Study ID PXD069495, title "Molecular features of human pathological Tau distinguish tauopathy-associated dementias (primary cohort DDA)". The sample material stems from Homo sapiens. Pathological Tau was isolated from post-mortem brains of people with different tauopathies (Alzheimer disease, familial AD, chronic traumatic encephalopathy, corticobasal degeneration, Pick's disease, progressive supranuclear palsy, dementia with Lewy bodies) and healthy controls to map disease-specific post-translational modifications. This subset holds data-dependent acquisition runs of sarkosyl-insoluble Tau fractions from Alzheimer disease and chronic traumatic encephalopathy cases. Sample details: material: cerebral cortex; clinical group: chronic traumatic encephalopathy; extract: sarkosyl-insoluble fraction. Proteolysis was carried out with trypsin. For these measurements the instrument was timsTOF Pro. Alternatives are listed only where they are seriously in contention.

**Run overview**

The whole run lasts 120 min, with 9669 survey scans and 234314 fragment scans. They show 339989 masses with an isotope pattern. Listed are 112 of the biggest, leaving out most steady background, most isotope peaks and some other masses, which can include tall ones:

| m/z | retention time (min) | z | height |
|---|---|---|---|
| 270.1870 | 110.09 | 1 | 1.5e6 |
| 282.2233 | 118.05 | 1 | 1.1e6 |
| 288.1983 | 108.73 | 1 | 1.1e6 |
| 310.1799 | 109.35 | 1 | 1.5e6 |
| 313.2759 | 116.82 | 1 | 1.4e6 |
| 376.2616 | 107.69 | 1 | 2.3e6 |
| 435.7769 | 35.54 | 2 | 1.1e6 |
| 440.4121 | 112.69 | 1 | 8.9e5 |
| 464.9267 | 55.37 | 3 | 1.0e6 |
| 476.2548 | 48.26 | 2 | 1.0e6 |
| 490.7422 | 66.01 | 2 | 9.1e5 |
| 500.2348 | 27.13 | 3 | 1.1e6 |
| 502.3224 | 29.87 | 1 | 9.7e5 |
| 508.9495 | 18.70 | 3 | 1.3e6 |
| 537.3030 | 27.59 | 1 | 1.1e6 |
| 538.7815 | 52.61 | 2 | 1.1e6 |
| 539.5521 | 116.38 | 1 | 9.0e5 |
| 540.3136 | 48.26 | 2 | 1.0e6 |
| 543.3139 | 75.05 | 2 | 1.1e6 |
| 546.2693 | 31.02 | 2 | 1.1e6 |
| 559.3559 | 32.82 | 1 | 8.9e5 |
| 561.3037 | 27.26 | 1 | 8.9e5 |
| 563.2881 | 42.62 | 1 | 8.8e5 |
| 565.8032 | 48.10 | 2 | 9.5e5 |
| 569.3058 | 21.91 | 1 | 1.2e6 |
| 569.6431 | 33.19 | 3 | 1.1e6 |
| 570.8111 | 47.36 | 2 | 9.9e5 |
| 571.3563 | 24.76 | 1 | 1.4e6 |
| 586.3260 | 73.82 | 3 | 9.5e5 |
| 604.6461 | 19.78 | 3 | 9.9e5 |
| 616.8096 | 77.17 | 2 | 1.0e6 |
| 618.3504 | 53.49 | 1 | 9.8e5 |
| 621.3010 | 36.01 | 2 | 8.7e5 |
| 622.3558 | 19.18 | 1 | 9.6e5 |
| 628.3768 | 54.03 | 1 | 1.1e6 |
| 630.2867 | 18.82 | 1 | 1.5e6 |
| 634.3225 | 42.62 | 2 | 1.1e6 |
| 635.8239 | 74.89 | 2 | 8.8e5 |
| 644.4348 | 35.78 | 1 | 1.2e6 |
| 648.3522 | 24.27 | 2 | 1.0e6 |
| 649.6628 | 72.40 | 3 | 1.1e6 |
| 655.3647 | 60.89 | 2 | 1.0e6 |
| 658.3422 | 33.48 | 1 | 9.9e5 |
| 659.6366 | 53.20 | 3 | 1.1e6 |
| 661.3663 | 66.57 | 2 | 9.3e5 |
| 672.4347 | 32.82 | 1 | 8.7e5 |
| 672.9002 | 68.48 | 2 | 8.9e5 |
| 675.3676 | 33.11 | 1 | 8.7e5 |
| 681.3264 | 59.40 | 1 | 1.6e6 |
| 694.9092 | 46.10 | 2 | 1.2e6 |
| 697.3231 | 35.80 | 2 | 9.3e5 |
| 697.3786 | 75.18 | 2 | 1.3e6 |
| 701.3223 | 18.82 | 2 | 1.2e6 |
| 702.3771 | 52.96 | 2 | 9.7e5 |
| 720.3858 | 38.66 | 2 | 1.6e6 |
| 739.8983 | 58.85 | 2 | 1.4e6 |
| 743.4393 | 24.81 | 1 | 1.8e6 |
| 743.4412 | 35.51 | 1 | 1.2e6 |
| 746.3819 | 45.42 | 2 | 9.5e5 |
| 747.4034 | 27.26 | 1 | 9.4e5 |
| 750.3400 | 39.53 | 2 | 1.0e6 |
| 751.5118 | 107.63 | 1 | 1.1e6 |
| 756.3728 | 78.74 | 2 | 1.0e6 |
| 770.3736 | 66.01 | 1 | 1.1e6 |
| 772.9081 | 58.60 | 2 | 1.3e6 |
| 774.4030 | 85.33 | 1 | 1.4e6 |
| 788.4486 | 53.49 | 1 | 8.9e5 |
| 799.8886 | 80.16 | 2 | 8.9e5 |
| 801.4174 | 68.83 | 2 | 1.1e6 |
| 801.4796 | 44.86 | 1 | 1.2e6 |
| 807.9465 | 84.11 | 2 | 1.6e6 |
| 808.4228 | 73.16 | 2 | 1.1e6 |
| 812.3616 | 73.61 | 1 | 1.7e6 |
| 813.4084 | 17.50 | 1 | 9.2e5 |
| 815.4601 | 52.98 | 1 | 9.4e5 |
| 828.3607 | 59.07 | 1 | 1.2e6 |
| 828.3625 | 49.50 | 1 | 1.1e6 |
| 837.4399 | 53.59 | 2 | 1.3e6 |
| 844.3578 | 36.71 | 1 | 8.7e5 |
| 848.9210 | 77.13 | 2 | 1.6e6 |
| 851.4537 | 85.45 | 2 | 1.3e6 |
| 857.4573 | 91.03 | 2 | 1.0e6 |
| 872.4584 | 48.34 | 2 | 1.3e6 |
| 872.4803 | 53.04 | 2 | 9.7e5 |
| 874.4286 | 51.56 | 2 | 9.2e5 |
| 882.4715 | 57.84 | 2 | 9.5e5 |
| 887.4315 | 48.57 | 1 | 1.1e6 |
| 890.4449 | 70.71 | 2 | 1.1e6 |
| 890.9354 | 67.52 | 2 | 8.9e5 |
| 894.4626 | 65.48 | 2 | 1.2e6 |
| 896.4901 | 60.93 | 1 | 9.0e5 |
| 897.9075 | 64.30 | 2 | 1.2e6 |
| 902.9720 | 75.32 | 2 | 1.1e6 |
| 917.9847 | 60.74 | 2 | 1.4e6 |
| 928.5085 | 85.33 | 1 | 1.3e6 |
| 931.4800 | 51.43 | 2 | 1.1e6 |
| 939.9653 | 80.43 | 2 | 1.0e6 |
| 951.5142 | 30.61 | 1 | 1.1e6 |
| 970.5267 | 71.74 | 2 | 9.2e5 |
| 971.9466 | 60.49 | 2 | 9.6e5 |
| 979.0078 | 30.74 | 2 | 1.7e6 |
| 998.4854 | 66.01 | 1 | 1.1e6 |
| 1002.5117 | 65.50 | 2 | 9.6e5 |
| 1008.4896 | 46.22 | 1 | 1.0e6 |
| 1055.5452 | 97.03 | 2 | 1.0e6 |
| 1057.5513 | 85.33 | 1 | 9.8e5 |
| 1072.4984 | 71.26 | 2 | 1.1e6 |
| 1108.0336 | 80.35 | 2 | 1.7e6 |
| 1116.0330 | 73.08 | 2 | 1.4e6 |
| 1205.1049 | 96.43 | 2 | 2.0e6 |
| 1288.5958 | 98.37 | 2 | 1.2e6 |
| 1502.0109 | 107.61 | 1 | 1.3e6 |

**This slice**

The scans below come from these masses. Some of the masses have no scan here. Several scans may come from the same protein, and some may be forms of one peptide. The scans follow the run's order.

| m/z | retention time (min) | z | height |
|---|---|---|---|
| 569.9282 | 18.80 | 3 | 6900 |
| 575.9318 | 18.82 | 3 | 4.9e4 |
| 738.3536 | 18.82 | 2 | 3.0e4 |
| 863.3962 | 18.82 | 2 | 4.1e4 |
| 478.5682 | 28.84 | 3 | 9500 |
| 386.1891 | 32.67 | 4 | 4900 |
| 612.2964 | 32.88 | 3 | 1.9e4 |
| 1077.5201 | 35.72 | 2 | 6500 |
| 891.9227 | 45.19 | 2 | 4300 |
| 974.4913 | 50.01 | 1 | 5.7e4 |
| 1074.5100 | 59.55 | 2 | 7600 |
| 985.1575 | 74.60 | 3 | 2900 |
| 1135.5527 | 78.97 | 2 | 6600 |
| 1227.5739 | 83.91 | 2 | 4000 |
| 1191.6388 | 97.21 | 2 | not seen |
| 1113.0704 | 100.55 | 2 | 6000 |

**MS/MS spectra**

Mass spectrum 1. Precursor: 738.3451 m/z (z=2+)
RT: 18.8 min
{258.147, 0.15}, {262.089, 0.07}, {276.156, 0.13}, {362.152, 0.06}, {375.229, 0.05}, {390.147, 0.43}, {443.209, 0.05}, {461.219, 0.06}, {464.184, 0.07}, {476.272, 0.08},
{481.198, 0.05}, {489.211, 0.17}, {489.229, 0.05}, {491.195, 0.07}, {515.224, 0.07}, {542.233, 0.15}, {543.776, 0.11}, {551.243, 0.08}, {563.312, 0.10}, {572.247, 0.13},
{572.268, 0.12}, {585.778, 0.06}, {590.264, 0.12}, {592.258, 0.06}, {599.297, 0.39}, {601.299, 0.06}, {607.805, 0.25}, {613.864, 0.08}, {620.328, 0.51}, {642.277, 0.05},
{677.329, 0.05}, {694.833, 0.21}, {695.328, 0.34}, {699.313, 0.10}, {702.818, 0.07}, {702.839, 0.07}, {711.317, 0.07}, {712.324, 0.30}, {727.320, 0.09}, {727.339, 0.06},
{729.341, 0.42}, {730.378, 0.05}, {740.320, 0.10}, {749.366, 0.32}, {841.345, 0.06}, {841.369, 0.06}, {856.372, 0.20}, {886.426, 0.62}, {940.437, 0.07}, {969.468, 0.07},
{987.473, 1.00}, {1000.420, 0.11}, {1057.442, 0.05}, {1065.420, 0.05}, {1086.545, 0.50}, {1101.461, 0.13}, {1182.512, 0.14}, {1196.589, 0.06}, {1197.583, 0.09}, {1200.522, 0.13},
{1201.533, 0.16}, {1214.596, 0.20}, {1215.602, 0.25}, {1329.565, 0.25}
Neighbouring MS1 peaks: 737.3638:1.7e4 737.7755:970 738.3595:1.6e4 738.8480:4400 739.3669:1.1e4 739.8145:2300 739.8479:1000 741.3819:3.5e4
Sequence: SC[Propionamide]QVTHEGSTVEK (secure)
Ions assigned: 276.156 is y_2, 375.229 is y_3, 476.272 is y_4, 563.312 is y_5, 620.328 is y_6, 749.366 is y_7, 886.426 is y_8, 987.473 is y_9, 1086.545 is y_10, 543.776 is y_10^2, 1214.596 is y_11, 607.805 is y_11^2, 694.833 is y_12^2, 262.089 is b_2, 390.147 is b_3, 489.211 is b_4, 590.264 is b_5, 727.320 is b_6, 856.372 is b_7, 1000.420 is b_9, 1101.461 is b_10, 551.243 is b_10^2, 1200.522 is b_11, 1329.565 is b_12, 258.147 is y_2-18, 969.468 is y_9-18, 1196.589 is y_11-18, 1197.583 is y_11-17, 599.297 is y_11-17^2, 572.247 is b_5-18, 542.233 is b_10-18^2, 1182.512 is b_11-18, 592.258 is b_11-17^2, 362.152 is a_3, 461.219 is a_4, 729.341 is p-18^2, 1201.533 is b_11 13C, 1215.602 is y_11 13C

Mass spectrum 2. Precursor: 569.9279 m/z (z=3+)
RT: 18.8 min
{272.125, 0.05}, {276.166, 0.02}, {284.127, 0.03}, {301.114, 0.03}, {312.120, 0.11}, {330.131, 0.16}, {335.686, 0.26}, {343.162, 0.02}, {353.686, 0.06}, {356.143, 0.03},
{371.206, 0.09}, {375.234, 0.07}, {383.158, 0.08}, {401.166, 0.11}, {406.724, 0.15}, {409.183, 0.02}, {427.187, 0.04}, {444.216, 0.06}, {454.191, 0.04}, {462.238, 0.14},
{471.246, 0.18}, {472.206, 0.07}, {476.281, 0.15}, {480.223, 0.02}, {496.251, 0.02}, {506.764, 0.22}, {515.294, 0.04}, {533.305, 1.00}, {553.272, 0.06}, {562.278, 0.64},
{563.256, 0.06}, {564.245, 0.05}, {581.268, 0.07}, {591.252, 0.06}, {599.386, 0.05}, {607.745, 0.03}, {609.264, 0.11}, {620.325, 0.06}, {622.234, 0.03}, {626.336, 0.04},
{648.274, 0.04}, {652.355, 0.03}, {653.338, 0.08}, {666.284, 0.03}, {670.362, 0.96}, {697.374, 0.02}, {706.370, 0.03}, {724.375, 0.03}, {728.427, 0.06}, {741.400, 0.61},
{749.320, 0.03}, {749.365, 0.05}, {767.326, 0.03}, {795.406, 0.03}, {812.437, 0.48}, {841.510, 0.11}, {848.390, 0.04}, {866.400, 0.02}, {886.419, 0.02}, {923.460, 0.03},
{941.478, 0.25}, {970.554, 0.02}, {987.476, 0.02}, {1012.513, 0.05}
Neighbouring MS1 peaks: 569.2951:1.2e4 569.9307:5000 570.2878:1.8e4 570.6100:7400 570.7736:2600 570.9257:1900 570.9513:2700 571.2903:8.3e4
Sequence: S[Dehydrated]YSC[Propionamide]QVTHEGSTVEK (outside chance); SYS[Dehydrated]C[Propionamide]QVTHEGSTVEK (outside chance)
Positional isomers that this scan does not fully resolve.
Ions assigned (best match): 476.281 is y_4, 620.325 is y_6, 749.365 is y_7, 886.419 is y_8, 987.476 is y_9, 622.234 is b_5, 607.745 is b_11-18^2, 564.245 is p-17^3

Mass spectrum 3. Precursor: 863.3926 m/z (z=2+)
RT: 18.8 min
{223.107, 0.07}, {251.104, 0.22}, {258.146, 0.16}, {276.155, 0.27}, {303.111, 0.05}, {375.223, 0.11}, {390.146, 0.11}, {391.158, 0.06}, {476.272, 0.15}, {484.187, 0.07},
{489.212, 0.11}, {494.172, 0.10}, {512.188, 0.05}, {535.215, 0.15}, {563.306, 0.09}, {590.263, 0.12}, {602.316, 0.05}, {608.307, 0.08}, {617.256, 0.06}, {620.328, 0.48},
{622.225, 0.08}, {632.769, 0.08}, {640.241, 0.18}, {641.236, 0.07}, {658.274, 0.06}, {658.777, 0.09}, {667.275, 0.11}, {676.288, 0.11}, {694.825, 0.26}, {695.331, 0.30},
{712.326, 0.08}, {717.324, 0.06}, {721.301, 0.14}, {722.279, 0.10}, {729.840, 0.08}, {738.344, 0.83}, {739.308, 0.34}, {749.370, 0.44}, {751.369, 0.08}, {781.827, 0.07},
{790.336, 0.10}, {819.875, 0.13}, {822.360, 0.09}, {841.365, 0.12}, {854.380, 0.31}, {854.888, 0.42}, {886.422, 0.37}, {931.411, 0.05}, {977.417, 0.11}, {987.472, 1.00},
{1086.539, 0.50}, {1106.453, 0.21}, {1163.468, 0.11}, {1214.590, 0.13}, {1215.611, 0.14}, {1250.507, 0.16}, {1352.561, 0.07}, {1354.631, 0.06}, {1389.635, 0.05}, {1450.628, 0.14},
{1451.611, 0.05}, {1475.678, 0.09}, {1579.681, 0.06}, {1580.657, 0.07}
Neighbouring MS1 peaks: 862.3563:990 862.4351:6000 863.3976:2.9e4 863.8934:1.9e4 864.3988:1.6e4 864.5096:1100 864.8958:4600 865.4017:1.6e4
Against scan 1, the neutral mass is about 250.10 Da heavier. The two peak together, so the shorter may have broken off the longer in the ion source. The peaks in common include scan 1's y_5, y_6, y_7, y_8, y_9, y_10, y_11 and y_12^2. Shifted by that mass: scan 1's b_2 to 512.188 (b_4 here), b_3 to 640.241 (b_5 here), b_4 to 739.308 (b_6 here), b_6 to 977.417 (b_8 here), b_7 to 1106.453 (b_9 here).
Sequence: SYSC[Propionamide]QVTHEGSTVEK (secure)
Ions assigned: 276.155 is y_2, 375.223 is y_3, 476.272 is y_4, 563.306 is y_5, 620.328 is y_6, 749.370 is y_7, 886.422 is y_8, 987.472 is y_9, 1086.539 is y_10, 1214.590 is y_11, 694.825 is y_12^2, 1475.678 is y_13, 738.344 is y_13^2, 819.875 is y_14^2, 251.104 is b_2, 512.188 is b_4, 640.241 is b_5, 739.308 is b_6, 977.417 is b_8, 489.212 is b_8^2, 1106.453 is b_9, 1163.468 is b_10, 1250.507 is b_11, 676.288 is b_12^2, 1450.628 is b_13, 1579.681 is b_14, 790.336 is b_14^2, 258.146 is y_2-18, 602.316 is y_6-18, 729.840 is y_13-17^2, 494.172 is b_4-18, 622.225 is b_5-18, 721.301 is b_6-18, 722.279 is b_6-17, 617.256 is b_11-17^2, 667.275 is b_12-18^2, 781.827 is b_14-17^2, 223.107 is a_2, 484.187 is a_4, 854.380 is p-18^2, 854.888 is p-17^2, 303.111 is int C[Propionamide]Q, 390.146 is int SC[Propionamide]Q, 695.331 is y_12^2 13C

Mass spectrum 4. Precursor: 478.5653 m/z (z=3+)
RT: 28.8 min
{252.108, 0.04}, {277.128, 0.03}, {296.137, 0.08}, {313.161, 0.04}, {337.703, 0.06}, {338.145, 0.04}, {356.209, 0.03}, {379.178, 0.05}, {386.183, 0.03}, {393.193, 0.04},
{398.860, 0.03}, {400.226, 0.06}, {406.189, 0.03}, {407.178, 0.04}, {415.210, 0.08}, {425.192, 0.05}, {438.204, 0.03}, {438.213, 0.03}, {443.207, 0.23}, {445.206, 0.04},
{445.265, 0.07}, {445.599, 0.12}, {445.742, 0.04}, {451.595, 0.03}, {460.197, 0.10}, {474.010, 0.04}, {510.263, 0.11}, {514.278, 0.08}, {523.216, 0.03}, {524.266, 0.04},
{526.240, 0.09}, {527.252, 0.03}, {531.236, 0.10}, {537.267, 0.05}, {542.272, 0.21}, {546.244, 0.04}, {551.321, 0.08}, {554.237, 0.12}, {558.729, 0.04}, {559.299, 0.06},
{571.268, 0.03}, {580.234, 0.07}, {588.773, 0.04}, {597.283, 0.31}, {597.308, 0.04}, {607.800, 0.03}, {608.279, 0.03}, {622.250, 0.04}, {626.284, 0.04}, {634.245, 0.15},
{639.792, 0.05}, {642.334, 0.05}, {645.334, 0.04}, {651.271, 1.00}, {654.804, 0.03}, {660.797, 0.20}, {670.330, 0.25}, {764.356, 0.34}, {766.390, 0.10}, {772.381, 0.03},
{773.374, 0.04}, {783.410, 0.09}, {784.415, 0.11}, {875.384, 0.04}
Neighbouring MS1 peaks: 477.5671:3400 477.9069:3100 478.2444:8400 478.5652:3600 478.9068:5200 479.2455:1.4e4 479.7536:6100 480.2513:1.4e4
Sequence: GTHFVQLC[Propionamide]C[Propionamide]QR (secure)
Ions assigned: 651.271 is y_4, 764.356 is y_5, 296.137 is b_3, 443.207 is b_4, 542.272 is b_5, 670.330 is b_6, 783.410 is b_7, 460.197 is y_3-17, 634.245 is y_4-17, 875.384 is y_6-17, 425.192 is b_4-18, 524.266 is b_5-18, 766.390 is b_7-17, 415.210 is a_4, 514.278 is a_5, 642.334 is a_6, 386.183 is int THF

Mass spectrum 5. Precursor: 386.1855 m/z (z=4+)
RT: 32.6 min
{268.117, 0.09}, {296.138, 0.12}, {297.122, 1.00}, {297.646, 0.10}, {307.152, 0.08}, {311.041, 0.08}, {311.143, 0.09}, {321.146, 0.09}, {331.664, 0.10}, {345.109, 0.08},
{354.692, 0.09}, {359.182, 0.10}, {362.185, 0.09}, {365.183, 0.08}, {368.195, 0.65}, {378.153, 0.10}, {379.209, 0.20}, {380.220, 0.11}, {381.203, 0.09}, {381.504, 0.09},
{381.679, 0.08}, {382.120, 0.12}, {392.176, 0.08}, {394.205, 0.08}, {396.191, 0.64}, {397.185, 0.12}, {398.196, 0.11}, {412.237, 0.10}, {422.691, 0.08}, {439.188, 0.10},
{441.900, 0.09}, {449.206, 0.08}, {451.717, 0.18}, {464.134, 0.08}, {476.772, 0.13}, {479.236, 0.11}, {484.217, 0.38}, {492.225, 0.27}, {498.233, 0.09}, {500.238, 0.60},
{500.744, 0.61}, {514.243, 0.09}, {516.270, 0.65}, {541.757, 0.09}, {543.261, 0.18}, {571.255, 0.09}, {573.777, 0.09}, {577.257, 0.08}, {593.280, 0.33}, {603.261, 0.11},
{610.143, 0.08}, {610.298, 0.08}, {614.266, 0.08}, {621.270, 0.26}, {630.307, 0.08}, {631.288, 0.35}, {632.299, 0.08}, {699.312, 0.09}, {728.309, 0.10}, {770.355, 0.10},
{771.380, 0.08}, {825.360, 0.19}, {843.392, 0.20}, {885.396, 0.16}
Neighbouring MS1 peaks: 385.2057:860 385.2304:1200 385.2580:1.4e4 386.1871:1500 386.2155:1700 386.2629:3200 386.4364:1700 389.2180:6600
Sequence: QAD[Dehydrated]VFPDRDHFGR (probable)
Ions assigned: 379.209 is y_3, 516.270 is y_4, 631.288 is y_5, 394.205 is y_6^2, 451.717 is y_7^2, 500.238 is y_8^2, 573.777 is y_9^2, 297.122 is b_3, 396.191 is b_4, 543.261 is b_5, 362.185 is y_3-17, 614.266 is y_5-17, 770.355 is y_6-17, 885.396 is y_7-17, 368.195 is a_4, 381.679 is p-18^4, 484.217 is int PDRD, 500.744 is y_8^2 13C

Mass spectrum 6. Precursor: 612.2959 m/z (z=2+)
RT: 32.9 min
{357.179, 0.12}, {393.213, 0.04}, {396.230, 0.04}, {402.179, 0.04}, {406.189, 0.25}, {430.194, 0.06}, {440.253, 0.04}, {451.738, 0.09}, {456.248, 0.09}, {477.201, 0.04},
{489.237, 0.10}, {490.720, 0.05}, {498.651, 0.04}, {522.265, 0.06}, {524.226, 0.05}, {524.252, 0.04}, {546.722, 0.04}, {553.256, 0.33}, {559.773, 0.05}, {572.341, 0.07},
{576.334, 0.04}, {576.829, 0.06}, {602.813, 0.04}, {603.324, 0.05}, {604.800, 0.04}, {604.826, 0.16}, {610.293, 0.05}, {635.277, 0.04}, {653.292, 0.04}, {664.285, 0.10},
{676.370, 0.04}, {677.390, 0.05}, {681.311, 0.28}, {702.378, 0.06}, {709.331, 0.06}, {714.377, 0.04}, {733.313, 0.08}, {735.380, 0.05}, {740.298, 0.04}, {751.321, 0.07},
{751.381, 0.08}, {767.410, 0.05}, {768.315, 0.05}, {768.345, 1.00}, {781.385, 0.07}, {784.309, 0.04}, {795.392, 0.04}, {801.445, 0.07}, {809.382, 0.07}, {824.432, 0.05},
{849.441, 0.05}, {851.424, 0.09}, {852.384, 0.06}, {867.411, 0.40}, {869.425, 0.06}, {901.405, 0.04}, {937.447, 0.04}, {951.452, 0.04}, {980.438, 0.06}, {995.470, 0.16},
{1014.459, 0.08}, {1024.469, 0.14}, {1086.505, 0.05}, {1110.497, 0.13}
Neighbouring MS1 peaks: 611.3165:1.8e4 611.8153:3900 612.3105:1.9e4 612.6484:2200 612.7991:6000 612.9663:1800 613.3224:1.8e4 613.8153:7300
Sequence: LDQVSQFGC[Propionamide]R (secure)
Ions assigned: 406.189 is y_3, 553.256 is y_4, 681.311 is y_5, 768.345 is y_6, 867.411 is y_7, 995.470 is y_8, 1110.497 is y_9, 357.179 is b_3, 456.248 is b_4, 664.285 is y_5-17, 751.321 is y_6-17, 489.237 is y_8-18^2, 430.194 is int DQVS

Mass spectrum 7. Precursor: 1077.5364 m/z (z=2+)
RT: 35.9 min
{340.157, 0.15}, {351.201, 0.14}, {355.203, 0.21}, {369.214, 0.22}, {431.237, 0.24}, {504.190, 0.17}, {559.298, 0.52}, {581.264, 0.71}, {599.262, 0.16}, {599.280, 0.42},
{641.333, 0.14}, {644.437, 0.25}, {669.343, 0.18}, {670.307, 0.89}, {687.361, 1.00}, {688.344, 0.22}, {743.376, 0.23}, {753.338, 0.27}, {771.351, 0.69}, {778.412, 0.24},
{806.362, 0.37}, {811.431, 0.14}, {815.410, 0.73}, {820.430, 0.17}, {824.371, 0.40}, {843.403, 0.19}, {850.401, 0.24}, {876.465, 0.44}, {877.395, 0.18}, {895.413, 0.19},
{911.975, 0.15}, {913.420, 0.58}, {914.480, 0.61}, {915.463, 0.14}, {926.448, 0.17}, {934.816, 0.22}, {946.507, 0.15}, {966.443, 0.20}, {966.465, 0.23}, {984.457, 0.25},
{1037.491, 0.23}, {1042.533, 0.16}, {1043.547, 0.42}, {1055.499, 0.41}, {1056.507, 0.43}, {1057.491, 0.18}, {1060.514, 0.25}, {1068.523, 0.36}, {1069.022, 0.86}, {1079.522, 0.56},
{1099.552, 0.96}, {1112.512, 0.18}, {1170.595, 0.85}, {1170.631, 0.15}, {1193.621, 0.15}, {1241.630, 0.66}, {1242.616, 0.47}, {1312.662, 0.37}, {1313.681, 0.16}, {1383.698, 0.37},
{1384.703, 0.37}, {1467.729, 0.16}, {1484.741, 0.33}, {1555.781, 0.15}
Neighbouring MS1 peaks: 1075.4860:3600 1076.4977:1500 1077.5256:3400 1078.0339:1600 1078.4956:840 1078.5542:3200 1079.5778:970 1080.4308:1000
Sequence: EDSAPVATAAAAGQVQQQQQR (secure)
Ions assigned: 431.237 is y_3, 559.298 is y_4, 687.361 is y_5, 815.410 is y_6, 914.480 is y_7, 1042.533 is y_8, 1099.552 is y_9, 1170.595 is y_10, 1241.630 is y_11, 1312.662 is y_12, 1383.698 is y_13, 1484.741 is y_14, 1555.781 is y_15, 778.412 is y_15^2, 876.465 is y_17^2, 911.975 is y_18^2, 599.262 is b_6, 670.307 is b_7, 771.351 is b_8, 913.420 is b_10, 984.457 is b_11, 1055.499 is b_12, 1112.512 is b_13, 1467.729 is b_16, 946.507 is y_19-18^2, 581.264 is b_6-18, 753.338 is b_8-18, 824.371 is b_9-18, 895.413 is b_10-18, 966.443 is b_11-18, 1037.491 is b_12-18, 1068.523 is p-18^2, 1069.022 is p-17^2, 369.214 is int PVAT, 1056.507 is b_12 13C, 1384.703 is y_13 13C

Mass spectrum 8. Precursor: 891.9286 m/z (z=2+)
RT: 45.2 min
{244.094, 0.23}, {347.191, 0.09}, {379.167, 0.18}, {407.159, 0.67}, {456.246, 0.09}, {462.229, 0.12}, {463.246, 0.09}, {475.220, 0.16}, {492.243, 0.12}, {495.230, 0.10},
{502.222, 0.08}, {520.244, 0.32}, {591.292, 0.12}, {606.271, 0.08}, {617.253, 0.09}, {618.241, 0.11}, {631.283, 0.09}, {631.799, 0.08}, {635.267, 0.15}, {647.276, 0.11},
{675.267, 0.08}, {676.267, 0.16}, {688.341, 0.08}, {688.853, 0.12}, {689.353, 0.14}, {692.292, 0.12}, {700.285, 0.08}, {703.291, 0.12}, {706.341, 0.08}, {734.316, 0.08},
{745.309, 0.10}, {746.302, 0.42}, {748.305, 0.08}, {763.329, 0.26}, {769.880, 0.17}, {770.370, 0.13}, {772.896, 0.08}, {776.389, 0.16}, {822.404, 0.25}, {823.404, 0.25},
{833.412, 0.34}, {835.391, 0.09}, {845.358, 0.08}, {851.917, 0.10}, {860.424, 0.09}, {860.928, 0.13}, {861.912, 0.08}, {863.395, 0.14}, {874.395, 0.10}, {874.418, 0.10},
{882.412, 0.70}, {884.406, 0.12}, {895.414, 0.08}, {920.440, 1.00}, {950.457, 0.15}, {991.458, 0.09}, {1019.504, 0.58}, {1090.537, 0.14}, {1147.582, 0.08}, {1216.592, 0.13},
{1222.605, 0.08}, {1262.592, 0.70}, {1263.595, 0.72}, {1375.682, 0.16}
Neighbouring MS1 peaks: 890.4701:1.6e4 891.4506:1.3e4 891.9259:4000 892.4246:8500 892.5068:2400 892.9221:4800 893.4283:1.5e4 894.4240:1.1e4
Sequence: QDYLN[Deamidated]GAVSGSVQATDR with an M+1 precursor (probable)
Ions assigned: 462.229 is y_4, 689.353 is y_6, 776.389 is y_7, 833.412 is y_8, 920.440 is y_9, 1019.504 is y_10, 1090.537 is y_11, 1147.582 is y_12, 1262.592 is y_13, 631.799 is y_13^2, 1375.682 is y_14, 688.341 is y_14^2, 769.880 is y_15^2, 244.094 is b_2, 407.159 is b_3, 520.244 is b_4, 635.267 is b_5, 692.292 is b_6, 763.329 is b_7, 502.222 is b_4-18, 617.253 is b_5-18, 618.241 is b_5-17, 675.267 is b_6-17, 745.309 is b_7-18, 746.302 is b_7-17, 845.358 is b_8-17, 379.167 is a_3, 492.243 is a_4, 882.412 is p-18^2, 676.267 is b_6-17 13C, 1263.595 is y_13 13C

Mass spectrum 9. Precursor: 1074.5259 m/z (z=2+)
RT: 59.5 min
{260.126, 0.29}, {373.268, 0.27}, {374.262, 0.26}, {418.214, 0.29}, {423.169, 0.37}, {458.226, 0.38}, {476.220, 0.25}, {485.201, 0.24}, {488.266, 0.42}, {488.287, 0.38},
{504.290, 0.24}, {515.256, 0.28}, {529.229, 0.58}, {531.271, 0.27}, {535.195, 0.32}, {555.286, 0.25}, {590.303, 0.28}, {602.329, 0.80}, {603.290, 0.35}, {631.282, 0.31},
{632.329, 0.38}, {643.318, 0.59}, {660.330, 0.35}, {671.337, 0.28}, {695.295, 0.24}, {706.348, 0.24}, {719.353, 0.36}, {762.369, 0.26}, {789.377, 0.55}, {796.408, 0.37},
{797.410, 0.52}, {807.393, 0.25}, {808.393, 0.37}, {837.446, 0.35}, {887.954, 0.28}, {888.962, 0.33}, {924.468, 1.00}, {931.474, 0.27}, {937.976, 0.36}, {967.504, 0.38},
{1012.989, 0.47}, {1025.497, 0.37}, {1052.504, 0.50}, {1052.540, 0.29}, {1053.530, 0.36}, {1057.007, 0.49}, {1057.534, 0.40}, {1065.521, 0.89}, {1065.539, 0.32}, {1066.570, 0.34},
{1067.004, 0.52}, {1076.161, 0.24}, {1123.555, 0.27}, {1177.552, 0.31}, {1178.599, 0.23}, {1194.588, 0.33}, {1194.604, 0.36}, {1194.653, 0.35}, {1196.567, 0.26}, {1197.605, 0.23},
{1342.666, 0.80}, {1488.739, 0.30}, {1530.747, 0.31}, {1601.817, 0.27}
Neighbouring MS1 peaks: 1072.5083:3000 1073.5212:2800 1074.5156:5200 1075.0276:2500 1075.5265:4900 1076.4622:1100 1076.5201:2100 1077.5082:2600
Sequence: ESGTTALFFAAQQGHNDVVR (secure)
Ions assigned: 488.287 is y_4, 602.329 is y_5, 796.408 is y_7, 924.468 is y_8, 1052.540 is y_9, 1123.555 is y_10, 1194.604 is y_11, 671.337 is y_12^2, 1488.739 is y_13, 1601.817 is y_14, 937.976 is y_17^2, 660.330 is b_7, 807.393 is b_8, 1025.497 is b_10, 529.229 is b_6-18, 789.377 is b_8-18, 632.329 is a_7, 1065.521 is p-18^2, 260.126 is int GTT

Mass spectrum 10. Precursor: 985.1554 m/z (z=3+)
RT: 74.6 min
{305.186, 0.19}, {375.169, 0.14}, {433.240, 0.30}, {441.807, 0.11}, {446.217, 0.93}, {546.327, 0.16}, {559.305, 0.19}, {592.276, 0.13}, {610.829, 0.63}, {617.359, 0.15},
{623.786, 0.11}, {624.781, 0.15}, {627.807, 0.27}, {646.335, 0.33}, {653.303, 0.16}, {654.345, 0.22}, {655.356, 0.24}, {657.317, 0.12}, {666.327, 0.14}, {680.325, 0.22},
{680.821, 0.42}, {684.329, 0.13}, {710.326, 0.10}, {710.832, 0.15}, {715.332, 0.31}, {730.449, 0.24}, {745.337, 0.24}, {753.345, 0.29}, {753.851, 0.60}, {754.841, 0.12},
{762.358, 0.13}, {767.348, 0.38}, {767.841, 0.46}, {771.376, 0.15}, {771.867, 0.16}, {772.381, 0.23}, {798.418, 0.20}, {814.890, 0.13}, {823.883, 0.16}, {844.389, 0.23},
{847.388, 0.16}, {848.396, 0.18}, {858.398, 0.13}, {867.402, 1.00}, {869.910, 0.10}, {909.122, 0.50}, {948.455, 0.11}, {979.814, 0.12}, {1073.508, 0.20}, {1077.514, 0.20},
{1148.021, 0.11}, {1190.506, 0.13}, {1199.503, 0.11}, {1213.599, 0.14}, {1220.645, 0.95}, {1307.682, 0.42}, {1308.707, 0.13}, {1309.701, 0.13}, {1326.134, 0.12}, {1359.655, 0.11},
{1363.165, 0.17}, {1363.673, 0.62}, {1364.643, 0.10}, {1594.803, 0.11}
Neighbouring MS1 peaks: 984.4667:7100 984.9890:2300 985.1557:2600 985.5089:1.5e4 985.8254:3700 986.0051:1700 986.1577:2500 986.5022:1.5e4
Sequence: VEPSDRYPQC[Propionamide]LC[Propionamide]LSPTYELALQTGK (secure)
Ions assigned: 305.186 is y_3, 433.240 is y_4, 546.327 is y_5, 617.359 is y_6, 730.449 is y_7, 1220.645 is y_11, 610.829 is y_11^2, 1307.682 is y_12, 654.345 is y_12^2, 1594.803 is y_14, 1213.599 is y_20^2, 1363.165 is y_23^2, 684.329 is b_6, 847.388 is b_7, 623.786 is b_10^2, 1359.655 is b_11, 680.325 is b_11^2, 767.348 is b_12^2, 823.883 is b_13^2, 867.402 is b_14^2, 666.327 is b_6-18, 814.890 is b_13-18^2, 858.398 is b_14-18^2, 375.169 is int C[Propionamide]LS

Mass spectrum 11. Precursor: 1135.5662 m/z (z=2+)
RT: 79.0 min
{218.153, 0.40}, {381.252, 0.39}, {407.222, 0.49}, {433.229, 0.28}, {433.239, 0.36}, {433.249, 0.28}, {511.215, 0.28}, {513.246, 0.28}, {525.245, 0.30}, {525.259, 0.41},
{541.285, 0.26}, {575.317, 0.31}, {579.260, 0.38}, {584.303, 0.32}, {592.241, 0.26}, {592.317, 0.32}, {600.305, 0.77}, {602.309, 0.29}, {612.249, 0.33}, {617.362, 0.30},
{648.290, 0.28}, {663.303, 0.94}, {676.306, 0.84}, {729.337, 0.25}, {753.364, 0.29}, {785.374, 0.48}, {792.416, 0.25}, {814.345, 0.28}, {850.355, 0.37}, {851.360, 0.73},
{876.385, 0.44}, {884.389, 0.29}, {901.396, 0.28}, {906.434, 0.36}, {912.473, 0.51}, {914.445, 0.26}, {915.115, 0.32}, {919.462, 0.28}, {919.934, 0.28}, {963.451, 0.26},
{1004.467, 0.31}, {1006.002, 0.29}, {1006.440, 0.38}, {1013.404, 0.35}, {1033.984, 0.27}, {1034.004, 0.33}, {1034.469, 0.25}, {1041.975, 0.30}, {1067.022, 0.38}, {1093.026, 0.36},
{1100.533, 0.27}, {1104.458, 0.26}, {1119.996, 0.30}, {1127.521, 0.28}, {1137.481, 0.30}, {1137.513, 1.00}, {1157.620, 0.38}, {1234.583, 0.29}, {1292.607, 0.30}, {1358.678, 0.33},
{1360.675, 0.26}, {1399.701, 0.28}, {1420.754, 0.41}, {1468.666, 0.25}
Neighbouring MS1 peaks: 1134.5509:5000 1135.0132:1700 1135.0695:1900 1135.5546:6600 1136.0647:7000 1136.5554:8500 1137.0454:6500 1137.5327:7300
Sequence: YPQC[Propionamide]LC[Propionamide]LSPTYELALQTGK (probable)
Ions assigned: 433.239 is y_4, 617.362 is y_6, 1420.754 is y_13, 676.306 is b_5, 850.355 is b_6, 963.451 is b_7, 602.309 is y_11-17^2

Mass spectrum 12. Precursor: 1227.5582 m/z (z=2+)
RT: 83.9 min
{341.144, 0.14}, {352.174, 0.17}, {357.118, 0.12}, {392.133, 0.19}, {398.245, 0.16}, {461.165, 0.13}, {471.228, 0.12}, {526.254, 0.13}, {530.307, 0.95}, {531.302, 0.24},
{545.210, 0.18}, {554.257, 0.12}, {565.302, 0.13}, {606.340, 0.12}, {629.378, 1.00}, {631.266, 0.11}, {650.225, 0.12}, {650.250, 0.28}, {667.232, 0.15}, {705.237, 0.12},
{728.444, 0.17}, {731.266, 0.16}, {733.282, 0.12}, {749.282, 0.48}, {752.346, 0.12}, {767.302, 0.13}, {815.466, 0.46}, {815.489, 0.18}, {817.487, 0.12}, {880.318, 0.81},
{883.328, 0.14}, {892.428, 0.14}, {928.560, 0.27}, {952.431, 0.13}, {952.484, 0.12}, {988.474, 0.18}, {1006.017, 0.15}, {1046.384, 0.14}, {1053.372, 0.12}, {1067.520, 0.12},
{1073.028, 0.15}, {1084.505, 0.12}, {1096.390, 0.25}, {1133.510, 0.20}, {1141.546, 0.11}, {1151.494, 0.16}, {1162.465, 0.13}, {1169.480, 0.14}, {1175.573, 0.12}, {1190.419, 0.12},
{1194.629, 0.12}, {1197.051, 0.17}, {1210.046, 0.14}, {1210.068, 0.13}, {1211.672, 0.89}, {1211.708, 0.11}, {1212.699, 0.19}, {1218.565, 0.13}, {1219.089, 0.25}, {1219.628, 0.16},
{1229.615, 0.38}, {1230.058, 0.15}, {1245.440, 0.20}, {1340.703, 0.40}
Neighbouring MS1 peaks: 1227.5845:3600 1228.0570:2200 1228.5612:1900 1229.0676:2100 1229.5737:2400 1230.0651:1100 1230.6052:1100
Sequence: [Acetyl]-MNSSTSTM[Oxidation]SEEPDALSVVNQLR (probable)
Ions assigned: 530.307 is y_4, 629.378 is y_5, 728.444 is y_6, 815.466 is y_7, 928.560 is y_8, 1211.672 is y_11, 606.340 is y_11^2, 1340.703 is y_12, 650.250 is b_6, 1194.629 is y_11-17, 988.474 is y_18-17^2, 357.118 is b_3-18, 545.210 is b_5-18, 733.282 is b_7-18, 880.318 is b_8-18, 1096.390 is b_10-18, 1218.565 is p-18^2

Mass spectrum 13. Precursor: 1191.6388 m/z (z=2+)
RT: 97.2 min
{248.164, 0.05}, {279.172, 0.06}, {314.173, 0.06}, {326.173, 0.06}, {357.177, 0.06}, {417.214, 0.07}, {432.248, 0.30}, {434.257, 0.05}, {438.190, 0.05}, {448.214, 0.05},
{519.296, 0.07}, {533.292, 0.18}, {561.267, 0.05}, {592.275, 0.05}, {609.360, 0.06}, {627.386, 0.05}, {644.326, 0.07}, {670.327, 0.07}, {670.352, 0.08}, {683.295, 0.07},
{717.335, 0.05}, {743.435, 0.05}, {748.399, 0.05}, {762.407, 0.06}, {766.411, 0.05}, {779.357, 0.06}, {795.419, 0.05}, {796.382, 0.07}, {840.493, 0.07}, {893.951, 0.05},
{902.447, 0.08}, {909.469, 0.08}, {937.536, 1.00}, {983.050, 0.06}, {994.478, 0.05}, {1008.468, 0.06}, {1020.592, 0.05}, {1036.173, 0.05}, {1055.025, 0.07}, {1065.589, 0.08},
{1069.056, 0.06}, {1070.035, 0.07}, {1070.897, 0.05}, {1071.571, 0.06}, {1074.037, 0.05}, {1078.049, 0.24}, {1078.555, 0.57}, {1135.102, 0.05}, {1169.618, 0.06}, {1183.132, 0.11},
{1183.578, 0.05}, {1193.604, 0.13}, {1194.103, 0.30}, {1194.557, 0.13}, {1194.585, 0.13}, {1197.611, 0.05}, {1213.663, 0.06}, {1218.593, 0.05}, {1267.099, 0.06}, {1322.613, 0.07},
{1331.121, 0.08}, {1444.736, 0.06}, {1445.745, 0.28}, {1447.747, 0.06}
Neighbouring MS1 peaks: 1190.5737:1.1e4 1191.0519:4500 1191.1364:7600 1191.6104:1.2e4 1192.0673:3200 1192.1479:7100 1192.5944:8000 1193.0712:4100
Sequence: LLPIDGANDLFFQ[Deamidated]PPPLTPTSK (uncertain); LLPIDGAN[Deamidated]DLFFQPPPLTPTSK (outside chance)
Positional isomers that this scan does not fully resolve.
Ions assigned (best match): 432.248 is y_4, 533.292 is y_5, 743.435 is y_7, 840.493 is y_8, 937.536 is y_9, 1213.663 is y_11, 1078.555 is y_20^2, 1135.102 is y_21^2, 609.360 is b_6, 909.469 is b_9, 1169.618 is b_11, 1445.745 is b_13, 1070.035 is y_20-17^2, 1183.132 is p-17^2, 326.173 is int PID, 357.177 is int IDGA

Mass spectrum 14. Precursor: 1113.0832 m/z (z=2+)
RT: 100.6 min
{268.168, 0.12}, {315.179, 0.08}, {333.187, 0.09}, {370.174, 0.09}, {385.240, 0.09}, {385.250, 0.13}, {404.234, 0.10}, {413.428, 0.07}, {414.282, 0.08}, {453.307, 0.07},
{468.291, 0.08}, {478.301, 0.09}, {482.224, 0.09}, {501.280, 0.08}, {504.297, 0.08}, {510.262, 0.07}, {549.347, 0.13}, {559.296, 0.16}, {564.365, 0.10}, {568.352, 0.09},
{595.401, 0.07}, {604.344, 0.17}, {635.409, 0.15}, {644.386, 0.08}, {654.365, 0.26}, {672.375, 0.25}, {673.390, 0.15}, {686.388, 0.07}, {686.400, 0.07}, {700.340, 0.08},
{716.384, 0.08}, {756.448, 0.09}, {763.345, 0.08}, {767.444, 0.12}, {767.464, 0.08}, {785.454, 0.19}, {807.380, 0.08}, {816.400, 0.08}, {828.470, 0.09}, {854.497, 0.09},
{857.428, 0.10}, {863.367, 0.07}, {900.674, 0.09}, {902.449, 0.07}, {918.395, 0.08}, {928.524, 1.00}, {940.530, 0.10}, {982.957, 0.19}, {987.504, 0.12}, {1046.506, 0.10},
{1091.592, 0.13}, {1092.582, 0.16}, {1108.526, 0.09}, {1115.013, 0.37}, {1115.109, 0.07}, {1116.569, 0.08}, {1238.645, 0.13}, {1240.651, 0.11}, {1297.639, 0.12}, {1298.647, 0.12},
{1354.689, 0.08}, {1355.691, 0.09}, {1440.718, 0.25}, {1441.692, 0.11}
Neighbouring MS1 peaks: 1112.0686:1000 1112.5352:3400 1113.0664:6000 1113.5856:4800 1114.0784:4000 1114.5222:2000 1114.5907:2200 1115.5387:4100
Sequence: ATLVC[Propionamide]LISDFYPGAVTVAWK (secure)
Ions assigned: 333.187 is y_2, 404.234 is y_3, 604.344 is y_5, 928.524 is y_9, 1091.592 is y_10, 1238.645 is y_11, 1440.718 is y_13, 385.240 is b_4, 559.296 is b_5, 672.375 is b_6, 785.454 is b_7, 987.504 is b_9, 1297.639 is b_11, 315.179 is y_2-18, 686.388 is y_6-17, 756.448 is y_7-18, 268.168 is b_3-18, 654.365 is b_6-18, 767.444 is b_7-18, 854.497 is b_8-18, 1116.569 is b_10-18, 1298.647 is b_11 13C

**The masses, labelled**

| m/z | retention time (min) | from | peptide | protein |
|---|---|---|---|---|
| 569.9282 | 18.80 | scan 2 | S[Dehydrated]YSC[Propionamide]QVTHEGSTVEK (only a guess) | Immunoglobulin lambda-1 light chain (P0DOX8) (or a close relative), if the peptide is right |
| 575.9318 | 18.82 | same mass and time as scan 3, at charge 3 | SYSC[Propionamide]QVTHEGSTVEK | Immunoglobulin lambda-1 light chain (P0DOX8) (or a close relative) |
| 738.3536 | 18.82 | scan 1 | SC[Propionamide]QVTHEGSTVEK | Immunoglobulin lambda-1 light chain (P0DOX8) (or a close relative) |
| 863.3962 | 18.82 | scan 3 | SYSC[Propionamide]QVTHEGSTVEK | Immunoglobulin lambda-1 light chain (P0DOX8) (or a close relative) |
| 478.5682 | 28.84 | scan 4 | GTHFVQLC[Propionamide]C[Propionamide]QR | MCCC2 |
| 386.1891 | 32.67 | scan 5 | QAD[Dehydrated]VFPDRDHFGR | MCCC2 |
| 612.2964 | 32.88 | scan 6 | LDQVSQFGC[Propionamide]R | OGA |
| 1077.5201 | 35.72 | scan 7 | EDSAPVATAAAAGQVQQQQQR | PPP1R14C |
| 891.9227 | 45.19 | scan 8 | QDYLN[Deamidated]GAVSGSVQATDR with an M+1 precursor | UBE2Q1 |
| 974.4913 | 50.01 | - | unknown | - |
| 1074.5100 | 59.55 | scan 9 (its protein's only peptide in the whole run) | ESGTTALFFAAQQGHNDVVR | ANKRD29 (rests on one peptide) |
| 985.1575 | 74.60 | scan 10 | VEPSDRYPQC[Propionamide]LC[Propionamide]LSPTYELALQTGK | DDX19A |
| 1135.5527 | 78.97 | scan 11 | YPQC[Propionamide]LC[Propionamide]LSPTYELALQTGK | DDX19A (or a close relative) |
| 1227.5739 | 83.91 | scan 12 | [Acetyl]-MNSSTSTM[Oxidation]SEEPDALSVVNQLR | ARMC1 |
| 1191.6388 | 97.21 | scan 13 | LLPIDGANDLFFQ[Deamidated]PPPLTPTSK (uncertain) | OGA, if the peptide is right |
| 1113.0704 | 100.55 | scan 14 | ATLVC[Propionamide]LISDFYPGAVTVAWK | Immunoglobulin lambda-1 light chain (P0DOX8) (or a close relative) |

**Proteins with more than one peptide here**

- Scans 1, 3 and 14: 3 peptides of Immunoglobulin lambda-1 light chain (P0DOX8). These scans cover residues 134-153 and 194-208 of its 216 residues. Each could also come from a close relative. Scan 2 may belong here too.
- Scans 4 and 5: 2 peptides of Methylcrotonoyl-CoA carboxylase beta chain, mitochondrial (MCCC2, Q9HCC0). These scans cover residues 181-193 and 384-394 of its 563 residues.
- Scans 10 and 11: 2 peptides of ATP-dependent RNA helicase DDX19A (DDX19A, Q9NUU7). These scans cover residues 155-179 of its 478 residues. 1 of the peptides could also come from a close relative.